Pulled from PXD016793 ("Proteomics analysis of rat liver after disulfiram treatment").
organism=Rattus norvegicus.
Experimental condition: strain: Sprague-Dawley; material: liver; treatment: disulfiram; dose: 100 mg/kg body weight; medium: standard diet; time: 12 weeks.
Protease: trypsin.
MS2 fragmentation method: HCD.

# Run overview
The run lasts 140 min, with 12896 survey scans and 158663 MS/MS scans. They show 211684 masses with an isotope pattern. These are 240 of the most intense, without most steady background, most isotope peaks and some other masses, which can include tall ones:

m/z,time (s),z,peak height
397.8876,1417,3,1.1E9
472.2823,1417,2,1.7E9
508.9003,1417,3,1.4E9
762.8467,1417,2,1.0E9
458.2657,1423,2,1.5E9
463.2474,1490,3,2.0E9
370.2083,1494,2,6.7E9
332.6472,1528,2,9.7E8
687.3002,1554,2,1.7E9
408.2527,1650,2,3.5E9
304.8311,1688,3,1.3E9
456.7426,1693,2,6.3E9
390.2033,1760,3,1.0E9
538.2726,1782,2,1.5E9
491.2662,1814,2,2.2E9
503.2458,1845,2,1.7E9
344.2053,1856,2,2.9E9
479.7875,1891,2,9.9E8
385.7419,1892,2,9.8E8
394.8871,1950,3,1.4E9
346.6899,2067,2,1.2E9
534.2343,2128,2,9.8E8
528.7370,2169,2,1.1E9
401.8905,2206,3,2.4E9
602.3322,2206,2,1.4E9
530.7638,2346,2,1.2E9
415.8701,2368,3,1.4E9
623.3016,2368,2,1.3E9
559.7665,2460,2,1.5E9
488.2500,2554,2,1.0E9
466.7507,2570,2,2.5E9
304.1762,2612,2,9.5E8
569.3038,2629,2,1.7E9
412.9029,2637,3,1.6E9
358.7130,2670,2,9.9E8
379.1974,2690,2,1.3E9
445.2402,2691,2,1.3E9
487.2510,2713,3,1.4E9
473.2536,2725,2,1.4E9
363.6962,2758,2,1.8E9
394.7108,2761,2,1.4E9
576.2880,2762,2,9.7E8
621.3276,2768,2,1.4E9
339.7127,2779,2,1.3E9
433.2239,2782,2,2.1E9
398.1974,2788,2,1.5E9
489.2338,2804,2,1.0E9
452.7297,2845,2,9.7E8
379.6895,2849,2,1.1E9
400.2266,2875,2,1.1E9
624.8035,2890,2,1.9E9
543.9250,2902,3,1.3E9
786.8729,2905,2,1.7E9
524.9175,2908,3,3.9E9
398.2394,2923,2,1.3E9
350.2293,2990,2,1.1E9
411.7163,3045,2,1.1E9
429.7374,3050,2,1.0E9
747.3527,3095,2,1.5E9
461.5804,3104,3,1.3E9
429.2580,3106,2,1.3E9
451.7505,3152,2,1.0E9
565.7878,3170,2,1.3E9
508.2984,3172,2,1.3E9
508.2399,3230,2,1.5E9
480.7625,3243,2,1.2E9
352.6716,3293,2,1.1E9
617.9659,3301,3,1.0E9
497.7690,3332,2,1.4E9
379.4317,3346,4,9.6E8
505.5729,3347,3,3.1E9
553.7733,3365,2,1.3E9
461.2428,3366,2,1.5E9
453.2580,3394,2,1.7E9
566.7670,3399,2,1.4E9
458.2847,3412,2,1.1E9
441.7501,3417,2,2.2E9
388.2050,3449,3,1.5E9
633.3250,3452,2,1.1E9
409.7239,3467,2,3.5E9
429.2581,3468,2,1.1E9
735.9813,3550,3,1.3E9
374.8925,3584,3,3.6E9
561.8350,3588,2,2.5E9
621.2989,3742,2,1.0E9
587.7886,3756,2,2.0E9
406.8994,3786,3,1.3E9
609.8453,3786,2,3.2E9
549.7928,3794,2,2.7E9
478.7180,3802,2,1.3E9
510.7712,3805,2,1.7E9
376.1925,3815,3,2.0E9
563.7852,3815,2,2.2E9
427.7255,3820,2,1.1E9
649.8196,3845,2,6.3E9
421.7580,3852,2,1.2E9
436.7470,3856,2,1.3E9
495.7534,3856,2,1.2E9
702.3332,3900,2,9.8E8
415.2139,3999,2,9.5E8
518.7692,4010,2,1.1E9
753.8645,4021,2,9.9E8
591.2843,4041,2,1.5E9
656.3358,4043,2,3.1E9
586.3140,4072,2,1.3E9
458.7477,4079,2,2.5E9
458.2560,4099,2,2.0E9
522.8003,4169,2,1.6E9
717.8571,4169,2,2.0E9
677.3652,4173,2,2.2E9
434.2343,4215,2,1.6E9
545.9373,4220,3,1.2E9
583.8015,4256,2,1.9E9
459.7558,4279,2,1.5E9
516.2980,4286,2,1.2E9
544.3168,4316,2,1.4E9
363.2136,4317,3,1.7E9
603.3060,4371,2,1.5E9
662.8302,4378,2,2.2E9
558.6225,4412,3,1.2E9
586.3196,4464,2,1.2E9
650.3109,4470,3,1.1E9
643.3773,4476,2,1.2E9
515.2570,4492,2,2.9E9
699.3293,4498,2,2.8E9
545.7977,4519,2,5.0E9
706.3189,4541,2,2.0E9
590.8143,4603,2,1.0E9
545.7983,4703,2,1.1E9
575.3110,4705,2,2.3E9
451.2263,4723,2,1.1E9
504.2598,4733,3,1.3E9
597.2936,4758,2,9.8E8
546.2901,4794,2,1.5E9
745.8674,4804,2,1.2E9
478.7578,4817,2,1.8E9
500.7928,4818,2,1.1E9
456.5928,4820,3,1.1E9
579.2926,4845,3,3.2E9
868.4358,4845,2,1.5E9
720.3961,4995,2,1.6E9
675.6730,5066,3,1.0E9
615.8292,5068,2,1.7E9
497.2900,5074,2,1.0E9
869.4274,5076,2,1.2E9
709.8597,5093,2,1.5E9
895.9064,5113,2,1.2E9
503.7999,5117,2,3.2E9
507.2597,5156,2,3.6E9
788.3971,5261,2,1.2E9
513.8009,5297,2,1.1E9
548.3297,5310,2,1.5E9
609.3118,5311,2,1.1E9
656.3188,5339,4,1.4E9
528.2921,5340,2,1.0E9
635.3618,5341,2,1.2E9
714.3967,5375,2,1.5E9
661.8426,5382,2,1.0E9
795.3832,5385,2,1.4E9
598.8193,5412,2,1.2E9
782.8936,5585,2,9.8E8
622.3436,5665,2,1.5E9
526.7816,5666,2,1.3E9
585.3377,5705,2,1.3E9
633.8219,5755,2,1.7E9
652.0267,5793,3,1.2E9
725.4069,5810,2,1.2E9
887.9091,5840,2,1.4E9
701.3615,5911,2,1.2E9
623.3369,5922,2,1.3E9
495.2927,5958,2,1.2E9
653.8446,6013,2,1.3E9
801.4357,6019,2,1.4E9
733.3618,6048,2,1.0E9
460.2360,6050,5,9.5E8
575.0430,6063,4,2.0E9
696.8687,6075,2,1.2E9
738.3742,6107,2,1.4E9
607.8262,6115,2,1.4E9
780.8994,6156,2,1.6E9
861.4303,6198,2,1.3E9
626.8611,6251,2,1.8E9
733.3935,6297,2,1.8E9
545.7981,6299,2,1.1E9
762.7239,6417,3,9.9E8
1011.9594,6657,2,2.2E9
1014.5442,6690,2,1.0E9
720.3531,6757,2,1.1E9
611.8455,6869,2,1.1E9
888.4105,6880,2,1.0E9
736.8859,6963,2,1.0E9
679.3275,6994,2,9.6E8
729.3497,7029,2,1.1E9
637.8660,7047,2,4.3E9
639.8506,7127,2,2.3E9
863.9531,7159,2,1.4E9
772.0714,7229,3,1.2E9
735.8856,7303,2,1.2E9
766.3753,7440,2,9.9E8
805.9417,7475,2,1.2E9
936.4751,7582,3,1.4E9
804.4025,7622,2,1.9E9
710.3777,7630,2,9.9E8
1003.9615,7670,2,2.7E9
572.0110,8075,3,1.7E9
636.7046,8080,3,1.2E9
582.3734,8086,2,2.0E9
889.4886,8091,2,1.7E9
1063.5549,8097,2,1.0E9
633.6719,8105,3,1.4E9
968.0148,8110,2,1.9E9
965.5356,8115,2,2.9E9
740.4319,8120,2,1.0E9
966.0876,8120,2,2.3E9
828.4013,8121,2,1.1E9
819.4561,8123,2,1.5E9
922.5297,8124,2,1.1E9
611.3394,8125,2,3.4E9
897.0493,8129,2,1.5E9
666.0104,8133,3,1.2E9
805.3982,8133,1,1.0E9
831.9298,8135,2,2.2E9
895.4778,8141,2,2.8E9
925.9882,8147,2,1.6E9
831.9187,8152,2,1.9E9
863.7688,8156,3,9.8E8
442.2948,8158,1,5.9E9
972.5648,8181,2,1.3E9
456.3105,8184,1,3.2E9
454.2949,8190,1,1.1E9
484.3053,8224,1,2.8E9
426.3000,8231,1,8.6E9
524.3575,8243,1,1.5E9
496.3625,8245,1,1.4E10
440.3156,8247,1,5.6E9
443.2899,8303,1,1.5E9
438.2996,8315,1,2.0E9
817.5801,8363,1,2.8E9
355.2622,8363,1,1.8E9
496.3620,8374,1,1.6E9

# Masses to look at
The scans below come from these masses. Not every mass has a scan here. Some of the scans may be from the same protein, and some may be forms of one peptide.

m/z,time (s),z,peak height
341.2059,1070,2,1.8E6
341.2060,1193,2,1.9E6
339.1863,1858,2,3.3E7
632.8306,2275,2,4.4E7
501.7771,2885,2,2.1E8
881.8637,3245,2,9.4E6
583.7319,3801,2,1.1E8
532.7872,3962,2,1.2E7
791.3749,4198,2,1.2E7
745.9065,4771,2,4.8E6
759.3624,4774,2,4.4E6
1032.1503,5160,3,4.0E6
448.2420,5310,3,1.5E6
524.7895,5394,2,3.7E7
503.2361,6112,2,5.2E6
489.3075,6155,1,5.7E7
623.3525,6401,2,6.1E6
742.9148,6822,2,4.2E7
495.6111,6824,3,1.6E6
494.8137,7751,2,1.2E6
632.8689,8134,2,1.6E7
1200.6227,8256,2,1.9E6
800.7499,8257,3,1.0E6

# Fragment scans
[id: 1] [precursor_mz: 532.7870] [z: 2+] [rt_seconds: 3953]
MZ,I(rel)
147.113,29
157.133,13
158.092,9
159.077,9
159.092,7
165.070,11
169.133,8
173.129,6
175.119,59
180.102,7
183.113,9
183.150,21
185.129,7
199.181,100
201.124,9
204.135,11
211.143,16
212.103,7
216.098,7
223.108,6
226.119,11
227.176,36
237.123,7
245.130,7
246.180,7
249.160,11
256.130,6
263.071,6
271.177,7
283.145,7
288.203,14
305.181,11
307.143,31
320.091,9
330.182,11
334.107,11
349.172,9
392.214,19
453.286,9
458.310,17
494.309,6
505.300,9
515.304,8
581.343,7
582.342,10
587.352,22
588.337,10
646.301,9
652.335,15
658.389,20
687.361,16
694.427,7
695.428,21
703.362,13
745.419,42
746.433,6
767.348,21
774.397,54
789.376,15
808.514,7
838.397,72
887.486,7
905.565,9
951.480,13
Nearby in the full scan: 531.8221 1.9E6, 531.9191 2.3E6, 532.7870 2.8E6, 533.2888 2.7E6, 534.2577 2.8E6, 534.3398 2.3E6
Assignment: LLADM(+15.99)LSTGK
Estimated confidence: 99%
Fragment annotation: 147.113 is y(1); 199.181 is a(2); 204.135 is y(2); 227.176 is b(2); 305.181 is y(3); 334.107 is int ADM(+15.99); 392.214 is y(4); 505.300 is y(5); 588.337 is y(6)-CH4SO; 652.335 is y(6); 703.362 is y(7)-CH4SO; 774.397 is y(8)-CH4SO; 838.397 is y(8); 887.486 is y(9)-CH4SO; 951.480 is y(9)
Likely interfering peptide: GTPLISPHIK (2+), giving 159.077 is b(2); 256.130 is b(3); 494.309 is y(4); 581.343 is y(5); 694.427 is y(6)

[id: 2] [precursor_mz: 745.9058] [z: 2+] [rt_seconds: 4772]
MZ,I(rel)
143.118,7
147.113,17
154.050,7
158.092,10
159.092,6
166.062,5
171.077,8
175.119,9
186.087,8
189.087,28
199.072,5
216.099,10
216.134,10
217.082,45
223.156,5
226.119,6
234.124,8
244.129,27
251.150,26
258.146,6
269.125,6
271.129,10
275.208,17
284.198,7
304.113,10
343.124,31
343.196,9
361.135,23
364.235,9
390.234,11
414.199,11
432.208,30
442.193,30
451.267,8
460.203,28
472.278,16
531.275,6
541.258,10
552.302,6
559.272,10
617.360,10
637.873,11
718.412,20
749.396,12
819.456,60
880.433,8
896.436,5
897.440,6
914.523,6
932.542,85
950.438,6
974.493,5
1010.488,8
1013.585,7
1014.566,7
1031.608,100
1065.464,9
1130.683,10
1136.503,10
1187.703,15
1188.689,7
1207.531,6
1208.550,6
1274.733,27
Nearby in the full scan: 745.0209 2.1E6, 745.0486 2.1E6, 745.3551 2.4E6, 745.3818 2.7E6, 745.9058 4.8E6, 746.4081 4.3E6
Assignment: SESGVVLTTNLDKK
Estimated confidence: 99%
Fragment annotation: 147.113 is y(1); 189.087 is a(2); 199.072 is b(2)-H2O; 216.099 is int TN; 216.134 is int DK-CO; 217.082 is b(2); 244.129 is int DK; 275.208 is y(2); 304.113 is b(3); 343.124 is b(4)-H2O; 343.196 is int SGVV; 361.135 is b(4); 390.234 is y(3); 432.208 is a(5); 442.193 is b(5)-H2O; 460.203 is b(5); 531.275 is a(6); 541.258 is b(6)-H2O; 559.272 is b(6); 617.360 is y(5); 637.873 is y(12)++; 718.412 is y(6); 819.456 is y(7); 914.523 is y(8)-H2O; 932.542 is y(8); 1031.608 is y(9); 1130.683 is y(10); 1187.703 is y(11); 1274.733 is y(12)

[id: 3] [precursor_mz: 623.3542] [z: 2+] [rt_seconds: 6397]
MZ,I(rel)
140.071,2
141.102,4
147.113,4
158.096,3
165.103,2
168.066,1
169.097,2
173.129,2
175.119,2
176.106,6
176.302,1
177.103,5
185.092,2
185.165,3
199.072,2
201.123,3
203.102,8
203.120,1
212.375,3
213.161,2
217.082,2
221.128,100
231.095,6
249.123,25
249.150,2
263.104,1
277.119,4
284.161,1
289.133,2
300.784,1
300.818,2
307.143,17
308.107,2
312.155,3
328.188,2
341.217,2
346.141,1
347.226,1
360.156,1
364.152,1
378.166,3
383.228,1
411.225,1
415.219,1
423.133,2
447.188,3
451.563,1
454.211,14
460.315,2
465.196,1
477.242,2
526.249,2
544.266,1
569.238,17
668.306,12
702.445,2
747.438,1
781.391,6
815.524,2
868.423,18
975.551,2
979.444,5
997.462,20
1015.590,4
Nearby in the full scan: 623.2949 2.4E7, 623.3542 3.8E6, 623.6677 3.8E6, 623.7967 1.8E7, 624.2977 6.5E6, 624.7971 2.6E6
Assignment: TEAELLELTVK
Estimated confidence: 90%
Fragment annotation: 147.113 is y(1); 203.102 is a(2); 231.095 is b(2); 347.226 is y(3); 460.315 is y(4); 526.249 is b(5)-H2O; 544.266 is b(5); 702.445 is y(6); 815.524 is y(7); 1015.590 is y(9)
Likely interfering peptide: TFESLVDFC(+57.02)K (2+), giving 249.123 is b(2); 307.143 is y(2); 378.166 is b(3); 454.211 is y(3); 465.196 is b(4); 569.238 is y(4); 668.306 is y(5); 781.391 is y(6); 868.423 is y(7); 997.462 is y(8)

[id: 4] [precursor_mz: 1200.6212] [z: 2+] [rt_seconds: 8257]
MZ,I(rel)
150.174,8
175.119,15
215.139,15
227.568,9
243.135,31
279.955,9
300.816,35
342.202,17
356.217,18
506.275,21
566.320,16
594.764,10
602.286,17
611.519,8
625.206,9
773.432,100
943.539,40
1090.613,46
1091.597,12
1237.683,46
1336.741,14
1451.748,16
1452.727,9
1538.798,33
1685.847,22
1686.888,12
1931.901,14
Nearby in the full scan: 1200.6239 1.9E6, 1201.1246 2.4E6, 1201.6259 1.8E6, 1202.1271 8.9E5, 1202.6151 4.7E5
Assignment: ELLLDMFSDVFFGIPAVLMSR
Estimated confidence: 99%
Fragment annotation: 175.119 is y(1); 215.139 is a(2); 243.135 is b(2); 342.202 is int LLD; 356.217 is b(3); 506.275 is y(4); 566.320 is b(5)-H2O; 773.432 is y(7); 943.539 is y(9); 1090.613 is y(10); 1237.683 is y(11); 1336.741 is y(12); 1451.748 is y(13); 1538.798 is y(14); 1685.847 is y(15); 1931.901 is y(17)

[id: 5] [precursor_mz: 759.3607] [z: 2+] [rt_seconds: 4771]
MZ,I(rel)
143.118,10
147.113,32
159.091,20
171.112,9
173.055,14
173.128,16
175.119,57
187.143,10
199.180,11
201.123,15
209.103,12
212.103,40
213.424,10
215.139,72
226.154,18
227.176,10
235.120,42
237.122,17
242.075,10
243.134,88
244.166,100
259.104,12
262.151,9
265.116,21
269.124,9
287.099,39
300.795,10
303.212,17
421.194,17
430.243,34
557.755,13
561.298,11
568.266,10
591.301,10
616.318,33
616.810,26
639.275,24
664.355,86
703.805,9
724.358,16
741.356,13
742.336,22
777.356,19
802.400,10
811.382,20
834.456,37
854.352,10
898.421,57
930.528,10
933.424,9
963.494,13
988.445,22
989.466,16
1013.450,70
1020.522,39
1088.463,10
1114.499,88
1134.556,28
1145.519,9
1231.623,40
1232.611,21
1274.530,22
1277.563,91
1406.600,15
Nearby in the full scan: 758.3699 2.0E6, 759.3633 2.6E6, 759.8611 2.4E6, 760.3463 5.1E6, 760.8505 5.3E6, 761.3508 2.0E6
Assignment: N(+0.98)GNPNGEGLPHWPK
Estimated confidence: 95%
Fragment annotation: 147.113 is y(1); 159.091 is immonium W; 173.055 is b(2); 226.154 is y(2)-H2O; 244.166 is y(2); 259.104 is a(3); 269.124 is int GNP; 287.099 is b(3); 421.194 is int PHW; 430.243 is y(3); 616.318 is y(11)++; 664.355 is y(5); 834.456 is y(7); 854.352 is b(9); 933.424 is b(10)-H2O; 963.494 is y(8); 1020.522 is y(9); 1088.463 is b(11); 1134.556 is y(10); 1231.623 is y(11); 1274.530 is b(12)

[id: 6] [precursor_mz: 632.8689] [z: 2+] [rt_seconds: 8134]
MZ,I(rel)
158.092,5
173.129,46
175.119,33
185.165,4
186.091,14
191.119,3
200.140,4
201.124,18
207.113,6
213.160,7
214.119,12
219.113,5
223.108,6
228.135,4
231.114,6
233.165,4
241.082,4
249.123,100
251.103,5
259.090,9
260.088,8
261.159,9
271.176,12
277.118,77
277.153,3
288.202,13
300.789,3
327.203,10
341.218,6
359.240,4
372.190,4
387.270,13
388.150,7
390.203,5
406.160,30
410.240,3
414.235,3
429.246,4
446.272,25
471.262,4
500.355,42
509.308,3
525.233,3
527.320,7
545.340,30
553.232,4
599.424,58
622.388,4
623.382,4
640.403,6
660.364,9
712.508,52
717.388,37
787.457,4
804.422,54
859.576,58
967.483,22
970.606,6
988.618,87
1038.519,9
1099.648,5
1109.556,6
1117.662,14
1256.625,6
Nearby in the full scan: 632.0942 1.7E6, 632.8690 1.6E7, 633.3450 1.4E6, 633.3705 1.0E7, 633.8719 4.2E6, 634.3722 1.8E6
Assignment: FEEFLVLVIR
Estimated confidence: 99%
Fragment annotation: 158.092 is y(1)-NH3; 175.119 is y(1); 185.165 is int LV-CO; 213.160 is int LV; 233.165 is int FL-CO; 241.082 is int EE-H2O; 249.123 is a(2); 259.090 is int EE; 261.159 is int FL; 271.176 is y(2)-NH3; 277.118 is b(2); 288.202 is y(2); 372.190 is int EFL-H2O; 387.270 is y(3); 388.150 is b(3)-H2O; 390.203 is int EFL; 406.160 is b(3); 500.355 is y(4); 525.233 is a(4); 553.232 is b(4); 599.424 is y(5); 712.508 is y(6); 859.576 is y(7); 970.606 is y(8)-H2O; 988.618 is y(8); 1099.648 is y(9)-H2O; 1117.662 is y(9)

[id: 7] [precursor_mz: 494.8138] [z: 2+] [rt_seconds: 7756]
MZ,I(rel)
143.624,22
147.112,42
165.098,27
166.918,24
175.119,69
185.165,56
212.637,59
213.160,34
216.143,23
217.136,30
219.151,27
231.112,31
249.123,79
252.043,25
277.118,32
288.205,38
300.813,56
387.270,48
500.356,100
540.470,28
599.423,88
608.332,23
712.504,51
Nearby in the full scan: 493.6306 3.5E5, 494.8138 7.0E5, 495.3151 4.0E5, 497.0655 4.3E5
Compared with scan 6, this peptide measures about 276.11 Da lighter. Recurring here: that scan's y(1), y(2), y(3), y(4), y(5) and y(6). Shifted by that mass: that scan's b(4) to 277.118 (b(2) here).
Assignment: EFLVLVIR
Estimated confidence: 99%
Fragment annotation: 175.119 is y(1); 185.165 is int LV-CO; 213.160 is int LV; 249.123 is a(2); 277.118 is b(2); 288.205 is y(2); 387.270 is y(3); 500.356 is y(4); 599.423 is y(5); 712.504 is y(6)

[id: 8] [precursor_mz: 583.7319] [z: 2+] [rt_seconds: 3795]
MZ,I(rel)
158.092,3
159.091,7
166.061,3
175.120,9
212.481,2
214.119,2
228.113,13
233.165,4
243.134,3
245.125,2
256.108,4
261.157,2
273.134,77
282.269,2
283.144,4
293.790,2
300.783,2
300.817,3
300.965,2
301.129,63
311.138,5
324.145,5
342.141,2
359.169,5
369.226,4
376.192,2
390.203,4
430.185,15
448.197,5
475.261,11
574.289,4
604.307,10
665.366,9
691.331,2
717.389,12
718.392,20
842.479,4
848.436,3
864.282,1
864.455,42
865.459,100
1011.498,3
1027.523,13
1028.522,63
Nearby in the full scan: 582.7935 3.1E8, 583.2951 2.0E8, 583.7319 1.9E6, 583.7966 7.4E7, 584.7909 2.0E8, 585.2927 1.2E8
Assignment: no reliable match
Several fragments fit a peptide of similar m/z: HYFIEVNSR (2+), giving 175.120 is y(1); 301.129 is b(2); 376.192 is y(3); 448.197 is b(3); 475.261 is y(4); 604.307 is y(5); 717.389 is y(6); 864.455 is y(7); 1027.523 is y(8)

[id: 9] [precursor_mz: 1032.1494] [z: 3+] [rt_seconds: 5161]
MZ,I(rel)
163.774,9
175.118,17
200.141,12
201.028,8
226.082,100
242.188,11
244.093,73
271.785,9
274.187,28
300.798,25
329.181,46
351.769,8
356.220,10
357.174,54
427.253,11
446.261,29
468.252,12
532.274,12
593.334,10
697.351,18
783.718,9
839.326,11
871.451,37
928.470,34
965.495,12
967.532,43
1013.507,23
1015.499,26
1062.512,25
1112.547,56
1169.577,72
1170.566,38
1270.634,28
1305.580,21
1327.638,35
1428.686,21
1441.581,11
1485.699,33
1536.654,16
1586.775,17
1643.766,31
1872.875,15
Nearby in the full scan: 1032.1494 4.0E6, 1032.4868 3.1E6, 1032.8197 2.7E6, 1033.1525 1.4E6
Assignment: (+42.01)-SNLKPDVEHC(+57.02)TGAGTGTGTGPSGPLEEEVR
Estimated confidence: 99%
Fragment annotation: 175.118 is y(1); 226.082 is b(2)-H2O; 244.093 is b(2); 274.187 is y(2); 329.181 is a(3); 357.174 is b(3); 468.252 is b(4)-NH3; 532.274 is y(4); 697.351 is b(6); 871.451 is y(7); 928.470 is y(8); 1015.499 is y(9); 1062.512 is b(9); 1112.547 is y(10); 1169.577 is y(11); 1270.634 is y(12); 1305.580 is y(26)++; 1327.638 is y(13); 1428.686 is y(14); 1485.699 is y(15); 1586.775 is y(16); 1643.766 is y(17); 1872.875 is y(20)

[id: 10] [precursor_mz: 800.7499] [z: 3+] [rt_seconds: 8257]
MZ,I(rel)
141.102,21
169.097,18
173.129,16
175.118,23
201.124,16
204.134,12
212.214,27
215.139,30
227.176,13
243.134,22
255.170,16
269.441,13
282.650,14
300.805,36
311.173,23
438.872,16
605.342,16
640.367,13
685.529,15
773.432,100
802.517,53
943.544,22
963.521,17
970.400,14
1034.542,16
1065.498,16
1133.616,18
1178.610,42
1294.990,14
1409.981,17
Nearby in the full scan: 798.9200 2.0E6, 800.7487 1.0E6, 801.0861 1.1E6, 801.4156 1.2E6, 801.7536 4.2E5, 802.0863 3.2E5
The same neutral mass as scan 4, at another charge and at about the same time. The peaks in common include that scan's b(2), y(1), y(7) and y(9).
Assignment: ELLLDMFSDVFFGIPAVLMSR
Estimated confidence: 90%
Fragment annotation: 175.118 is y(1); 215.139 is a(2); 243.134 is b(2); 605.342 is y(5); 773.432 is y(7); 943.544 is y(9)

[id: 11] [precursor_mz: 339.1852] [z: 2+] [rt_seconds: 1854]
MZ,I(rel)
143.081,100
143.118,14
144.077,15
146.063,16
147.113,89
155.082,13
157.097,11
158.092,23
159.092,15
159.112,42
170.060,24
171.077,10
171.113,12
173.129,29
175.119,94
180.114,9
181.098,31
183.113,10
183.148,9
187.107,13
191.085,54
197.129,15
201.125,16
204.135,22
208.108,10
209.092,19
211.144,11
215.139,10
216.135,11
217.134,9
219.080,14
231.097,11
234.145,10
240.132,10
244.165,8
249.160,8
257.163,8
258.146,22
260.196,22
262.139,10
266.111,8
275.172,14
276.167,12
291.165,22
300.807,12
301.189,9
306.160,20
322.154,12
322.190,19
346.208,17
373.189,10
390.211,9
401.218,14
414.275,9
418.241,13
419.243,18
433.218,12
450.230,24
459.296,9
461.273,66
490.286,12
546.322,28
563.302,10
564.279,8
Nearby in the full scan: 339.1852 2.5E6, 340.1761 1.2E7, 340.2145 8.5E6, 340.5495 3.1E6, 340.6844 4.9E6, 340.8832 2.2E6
Assignment: none found

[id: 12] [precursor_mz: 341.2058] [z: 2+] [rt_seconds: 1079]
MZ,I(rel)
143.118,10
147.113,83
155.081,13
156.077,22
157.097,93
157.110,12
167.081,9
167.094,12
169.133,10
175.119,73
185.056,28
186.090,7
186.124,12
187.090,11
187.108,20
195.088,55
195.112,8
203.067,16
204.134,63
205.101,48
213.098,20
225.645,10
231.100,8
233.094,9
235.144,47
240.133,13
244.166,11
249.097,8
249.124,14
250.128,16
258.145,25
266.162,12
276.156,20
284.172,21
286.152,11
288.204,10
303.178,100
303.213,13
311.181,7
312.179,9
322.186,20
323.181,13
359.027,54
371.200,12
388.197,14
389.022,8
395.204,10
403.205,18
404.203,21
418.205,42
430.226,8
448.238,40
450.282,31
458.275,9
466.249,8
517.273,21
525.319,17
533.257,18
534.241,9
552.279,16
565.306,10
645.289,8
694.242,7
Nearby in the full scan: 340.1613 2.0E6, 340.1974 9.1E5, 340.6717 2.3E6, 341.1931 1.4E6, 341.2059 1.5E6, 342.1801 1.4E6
Assignment: VGVAAHK
Estimated confidence: 70%
Fragment annotation: 147.113 is y(1); 157.097 is b(2); 266.162 is y(2)-H2O; 284.172 is y(2); 525.319 is y(5); 565.306 is y(6)-NH3

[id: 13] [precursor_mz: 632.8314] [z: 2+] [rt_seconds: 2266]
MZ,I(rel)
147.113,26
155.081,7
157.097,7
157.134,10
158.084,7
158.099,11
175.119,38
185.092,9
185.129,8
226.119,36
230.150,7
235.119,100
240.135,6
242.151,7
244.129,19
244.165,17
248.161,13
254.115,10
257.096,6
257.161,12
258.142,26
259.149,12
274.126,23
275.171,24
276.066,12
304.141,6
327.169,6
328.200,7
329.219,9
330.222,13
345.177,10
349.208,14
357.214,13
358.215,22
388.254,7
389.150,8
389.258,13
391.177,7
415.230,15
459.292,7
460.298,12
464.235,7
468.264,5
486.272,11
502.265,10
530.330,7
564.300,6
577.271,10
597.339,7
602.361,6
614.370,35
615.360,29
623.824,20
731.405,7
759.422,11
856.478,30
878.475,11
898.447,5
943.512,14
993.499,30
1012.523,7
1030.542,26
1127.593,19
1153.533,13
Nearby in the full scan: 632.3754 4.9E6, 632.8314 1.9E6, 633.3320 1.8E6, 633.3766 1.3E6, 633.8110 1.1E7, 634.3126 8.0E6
Assignment: HPSSPPVVDTTK
Estimated confidence: 99%
Fragment annotation: 147.113 is y(1); 230.150 is y(2)-H2O; 235.119 is b(2); 248.161 is y(2); 304.141 is b(3)-H2O; 349.208 is y(3); 391.177 is b(4)-H2O; 464.235 is y(4); 564.300 is y(11)++; 623.824 is parent-H2O++; 759.422 is y(7); 856.478 is y(8); 898.447 is b(9)-H2O; 943.512 is y(9); 1012.523 is y(10)-H2O; 1030.542 is y(10); 1127.593 is y(11)

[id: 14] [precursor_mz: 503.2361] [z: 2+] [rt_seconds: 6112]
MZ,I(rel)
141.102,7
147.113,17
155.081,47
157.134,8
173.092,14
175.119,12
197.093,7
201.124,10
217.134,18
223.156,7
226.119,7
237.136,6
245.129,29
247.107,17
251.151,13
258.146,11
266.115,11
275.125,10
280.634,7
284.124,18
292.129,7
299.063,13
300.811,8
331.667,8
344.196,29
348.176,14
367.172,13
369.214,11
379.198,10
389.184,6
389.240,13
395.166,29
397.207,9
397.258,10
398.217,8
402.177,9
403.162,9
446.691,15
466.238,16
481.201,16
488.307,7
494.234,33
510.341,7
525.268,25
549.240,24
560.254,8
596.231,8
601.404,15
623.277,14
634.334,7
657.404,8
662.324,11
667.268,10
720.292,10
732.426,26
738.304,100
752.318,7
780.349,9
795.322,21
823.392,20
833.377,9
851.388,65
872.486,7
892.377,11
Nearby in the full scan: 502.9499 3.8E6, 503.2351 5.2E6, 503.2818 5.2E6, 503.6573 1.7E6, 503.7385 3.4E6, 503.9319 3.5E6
Assignment: no peptide assigned

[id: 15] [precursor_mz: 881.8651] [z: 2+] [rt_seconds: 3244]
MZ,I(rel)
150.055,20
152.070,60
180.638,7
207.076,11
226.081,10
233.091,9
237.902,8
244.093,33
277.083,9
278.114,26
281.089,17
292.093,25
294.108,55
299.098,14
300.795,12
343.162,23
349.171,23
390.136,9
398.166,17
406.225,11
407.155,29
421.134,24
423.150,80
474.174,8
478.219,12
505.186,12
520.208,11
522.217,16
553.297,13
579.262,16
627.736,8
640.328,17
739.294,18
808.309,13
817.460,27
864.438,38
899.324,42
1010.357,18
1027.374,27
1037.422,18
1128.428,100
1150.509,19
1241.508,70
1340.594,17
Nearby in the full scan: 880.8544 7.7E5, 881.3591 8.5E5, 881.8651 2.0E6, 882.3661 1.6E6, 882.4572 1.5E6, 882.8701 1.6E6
Assignment: no confident match

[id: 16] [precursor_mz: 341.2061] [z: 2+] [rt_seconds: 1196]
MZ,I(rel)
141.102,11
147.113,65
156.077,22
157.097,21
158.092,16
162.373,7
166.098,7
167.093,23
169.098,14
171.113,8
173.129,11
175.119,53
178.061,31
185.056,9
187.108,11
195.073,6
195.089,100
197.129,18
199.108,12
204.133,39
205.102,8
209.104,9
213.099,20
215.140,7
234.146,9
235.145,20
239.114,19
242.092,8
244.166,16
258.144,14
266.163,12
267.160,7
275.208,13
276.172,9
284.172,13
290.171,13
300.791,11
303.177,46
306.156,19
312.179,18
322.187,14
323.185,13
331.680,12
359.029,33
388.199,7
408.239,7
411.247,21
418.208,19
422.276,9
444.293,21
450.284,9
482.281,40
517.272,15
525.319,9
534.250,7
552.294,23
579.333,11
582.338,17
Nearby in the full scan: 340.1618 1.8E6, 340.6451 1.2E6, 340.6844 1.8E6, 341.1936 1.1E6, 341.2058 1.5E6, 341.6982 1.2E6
Assignment: VGVAAHK
Estimated confidence: 85%
Fragment annotation: 147.113 is y(1); 157.097 is b(2); 266.163 is y(2)-H2O; 284.172 is y(2); 408.239 is y(4)-H2O; 525.319 is y(5); 582.338 is y(6)

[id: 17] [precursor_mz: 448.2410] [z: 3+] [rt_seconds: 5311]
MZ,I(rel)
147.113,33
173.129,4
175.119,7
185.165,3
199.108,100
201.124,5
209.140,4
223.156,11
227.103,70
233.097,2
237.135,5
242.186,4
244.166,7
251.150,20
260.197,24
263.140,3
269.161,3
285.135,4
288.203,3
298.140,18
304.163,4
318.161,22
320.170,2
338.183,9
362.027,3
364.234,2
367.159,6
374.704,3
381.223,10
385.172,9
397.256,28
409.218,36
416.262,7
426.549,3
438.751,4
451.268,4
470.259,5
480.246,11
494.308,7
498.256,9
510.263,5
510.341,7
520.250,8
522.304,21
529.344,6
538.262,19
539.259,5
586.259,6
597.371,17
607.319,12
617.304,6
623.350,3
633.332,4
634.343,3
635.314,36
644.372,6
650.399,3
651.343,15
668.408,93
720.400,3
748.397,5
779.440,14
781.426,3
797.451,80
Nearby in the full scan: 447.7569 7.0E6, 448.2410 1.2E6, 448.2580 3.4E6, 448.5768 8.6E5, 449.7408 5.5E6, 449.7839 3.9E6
Assignment: HVYGELDLQIR
Estimated confidence: 90%
Fragment annotation: 175.119 is y(1); 209.140 is a(2); 237.135 is b(2); 288.203 is y(2); 416.262 is y(3); 529.344 is y(4); 586.259 is b(5); 644.372 is y(5)

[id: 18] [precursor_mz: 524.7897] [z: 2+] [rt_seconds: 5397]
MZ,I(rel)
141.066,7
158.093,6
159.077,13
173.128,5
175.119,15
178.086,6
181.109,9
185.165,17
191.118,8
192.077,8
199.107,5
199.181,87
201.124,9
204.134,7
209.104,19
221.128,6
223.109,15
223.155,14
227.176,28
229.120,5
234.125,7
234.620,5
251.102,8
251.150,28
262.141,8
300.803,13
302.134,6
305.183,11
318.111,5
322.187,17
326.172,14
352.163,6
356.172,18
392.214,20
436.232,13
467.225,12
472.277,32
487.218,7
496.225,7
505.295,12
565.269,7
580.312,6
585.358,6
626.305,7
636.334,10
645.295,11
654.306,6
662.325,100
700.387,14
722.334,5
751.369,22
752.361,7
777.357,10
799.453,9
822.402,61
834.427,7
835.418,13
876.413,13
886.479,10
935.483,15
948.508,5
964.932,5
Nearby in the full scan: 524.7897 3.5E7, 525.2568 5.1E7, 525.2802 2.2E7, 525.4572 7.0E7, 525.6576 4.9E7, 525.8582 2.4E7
Against scan 1, the neutral mass is about 15.99 Da lighter. Shared peaks include scan 1's b(2), y(2), y(3), y(4) and y(5). Shifted by that mass: that scan's y(6) to 636.334, y(8) to 822.402, y(9) to 935.483.
Assignment: LLADMLSTGK
Estimated confidence: 99%
Fragment annotation: 199.181 is a(2); 204.134 is y(2); 227.176 is b(2); 305.183 is y(3); 318.111 is int ADM; 392.214 is y(4); 505.295 is y(5); 636.334 is y(6); 751.369 is y(7); 822.402 is y(8); 935.483 is y(9)
Likely interfering peptide: YSVDIPLDK (2+), giving 251.102 is b(2); 262.141 is y(2); 472.277 is y(4); 585.358 is y(5); 700.387 is y(6); 799.453 is y(7)

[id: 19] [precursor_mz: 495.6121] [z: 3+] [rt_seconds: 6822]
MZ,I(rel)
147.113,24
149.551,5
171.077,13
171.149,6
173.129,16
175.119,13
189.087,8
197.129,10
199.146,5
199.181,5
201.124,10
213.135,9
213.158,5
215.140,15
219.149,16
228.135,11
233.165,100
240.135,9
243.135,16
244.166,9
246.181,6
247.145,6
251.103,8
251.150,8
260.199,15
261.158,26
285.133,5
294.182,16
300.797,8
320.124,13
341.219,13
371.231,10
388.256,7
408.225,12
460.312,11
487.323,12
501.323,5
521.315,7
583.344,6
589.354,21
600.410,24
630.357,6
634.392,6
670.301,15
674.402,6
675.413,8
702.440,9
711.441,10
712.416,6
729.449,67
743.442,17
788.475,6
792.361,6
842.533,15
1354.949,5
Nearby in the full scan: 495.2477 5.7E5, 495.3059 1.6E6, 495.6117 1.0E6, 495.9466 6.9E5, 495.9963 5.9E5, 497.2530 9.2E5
Compared with scan 3, this peptide measures about 239.12 Da heavier. Shared peaks include scan 3's y(1), y(4) and y(6).
Assignment: (-17.03)-QKTEAELLELTVK
Estimated confidence: 90%
Fragment annotation: 147.113 is y(1); 240.135 is b(2); 246.181 is y(2); 460.312 is y(4); 589.354 is y(5); 670.301 is b(6); 702.440 is y(6)

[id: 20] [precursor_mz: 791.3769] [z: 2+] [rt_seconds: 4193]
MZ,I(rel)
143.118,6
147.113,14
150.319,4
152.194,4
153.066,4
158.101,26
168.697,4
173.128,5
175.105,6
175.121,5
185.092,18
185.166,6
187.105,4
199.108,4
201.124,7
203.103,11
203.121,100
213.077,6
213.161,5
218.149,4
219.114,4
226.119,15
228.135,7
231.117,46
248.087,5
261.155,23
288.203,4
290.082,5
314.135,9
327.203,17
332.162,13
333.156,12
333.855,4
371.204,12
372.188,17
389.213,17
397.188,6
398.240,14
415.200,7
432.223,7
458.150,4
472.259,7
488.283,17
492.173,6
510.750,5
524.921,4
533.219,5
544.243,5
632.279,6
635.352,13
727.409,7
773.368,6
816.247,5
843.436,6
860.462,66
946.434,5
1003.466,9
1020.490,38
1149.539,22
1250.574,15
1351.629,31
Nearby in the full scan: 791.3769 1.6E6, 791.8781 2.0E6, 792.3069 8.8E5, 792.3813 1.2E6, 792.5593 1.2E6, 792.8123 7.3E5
Assignment: MVTTEC(+57.02)PQFVQNK
Estimated confidence: 99%
Fragment annotation: 147.113 is y(1); 173.128 is int VT-CO; 185.092 is int TT-H2O; 201.124 is int VT; 203.103 is int TT; 203.121 is a(2); 226.119 is int PQ; 228.135 is int VQ; 231.117 is b(2); 261.155 is y(2); 290.082 is int EC(+57.02); 332.162 is b(3); 371.204 is y(3)-H2O; 372.188 is y(3)-NH3; 389.213 is y(3); 415.200 is b(4)-H2O; 472.259 is int PQFV; 488.283 is y(4); 492.173 is int TTEC(+57.02); 510.750 is y(8)++; 533.219 is int C(+57.02)PQF; 544.243 is b(5)-H2O; 635.352 is y(5); 843.436 is y(7)-NH3; 860.462 is y(7); 1003.466 is y(8)-NH3; 1020.490 is y(8); 1149.539 is y(9); 1250.574 is y(10); 1351.629 is y(11)

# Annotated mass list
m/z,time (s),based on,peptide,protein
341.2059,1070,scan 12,VGVAAHK (uncertain),"S100a8, if the peptide is right"
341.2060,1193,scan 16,VGVAAHK,S100a8
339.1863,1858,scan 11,unassigned,-
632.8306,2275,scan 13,HPSSPPVVDTTK,Ces1c
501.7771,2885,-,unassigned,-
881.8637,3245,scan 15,unassigned,-
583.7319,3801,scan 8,unassigned,-
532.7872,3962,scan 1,LLADM(+15.99)LSTGK,Ces1c
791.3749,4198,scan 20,MVTTEC(+57.02)PQFVQNK,S100a8
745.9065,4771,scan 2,SESGVVLTTNLDKK,Ces1c
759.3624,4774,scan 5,N(+0.98)GNPNGEGLPHWPK,Ces1c
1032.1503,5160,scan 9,(+42.01)-SNLKPDVEHC(+57.02)TGAGTGTGTGPSGPLEEEVR,Rbpms2
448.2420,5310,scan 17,HVYGELDLQIR,F13a1
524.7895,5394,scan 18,LLADMLSTGK,Ces1c
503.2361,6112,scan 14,unassigned,-
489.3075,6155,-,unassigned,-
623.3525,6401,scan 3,TEAELLELTVK,Ces1c
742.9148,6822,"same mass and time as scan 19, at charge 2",(-17.03)-QKTEAELLELTVK,Ces1c
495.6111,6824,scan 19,(-17.03)-QKTEAELLELTVK,Ces1c
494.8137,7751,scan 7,EFLVLVIR,S100a8
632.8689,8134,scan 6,FEEFLVLVIR,S100a8
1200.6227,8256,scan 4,ELLLDMFSDVFFGIPAVLMSR,Ces1c
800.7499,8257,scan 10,ELLLDMFSDVFFGIPAVLMSR,Ces1c

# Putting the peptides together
- Scans 1, 2, 3, 4, 5, 10, 13, 18 and 19: 7 peptides of Carboxylesterase 1C (Ces1c, P10959). These scans cover residues 19-30, 96-105, 245-258, 287-299, 400-420 and 491-504 of its 549 residues.
- Scans 6, 7, 16 and 20: 4 peptides of Protein S100-A8 (S100a8, P50115). These scans cover residues 37-49 and 68-84 of its 89 residues. Scan 12 may belong here too.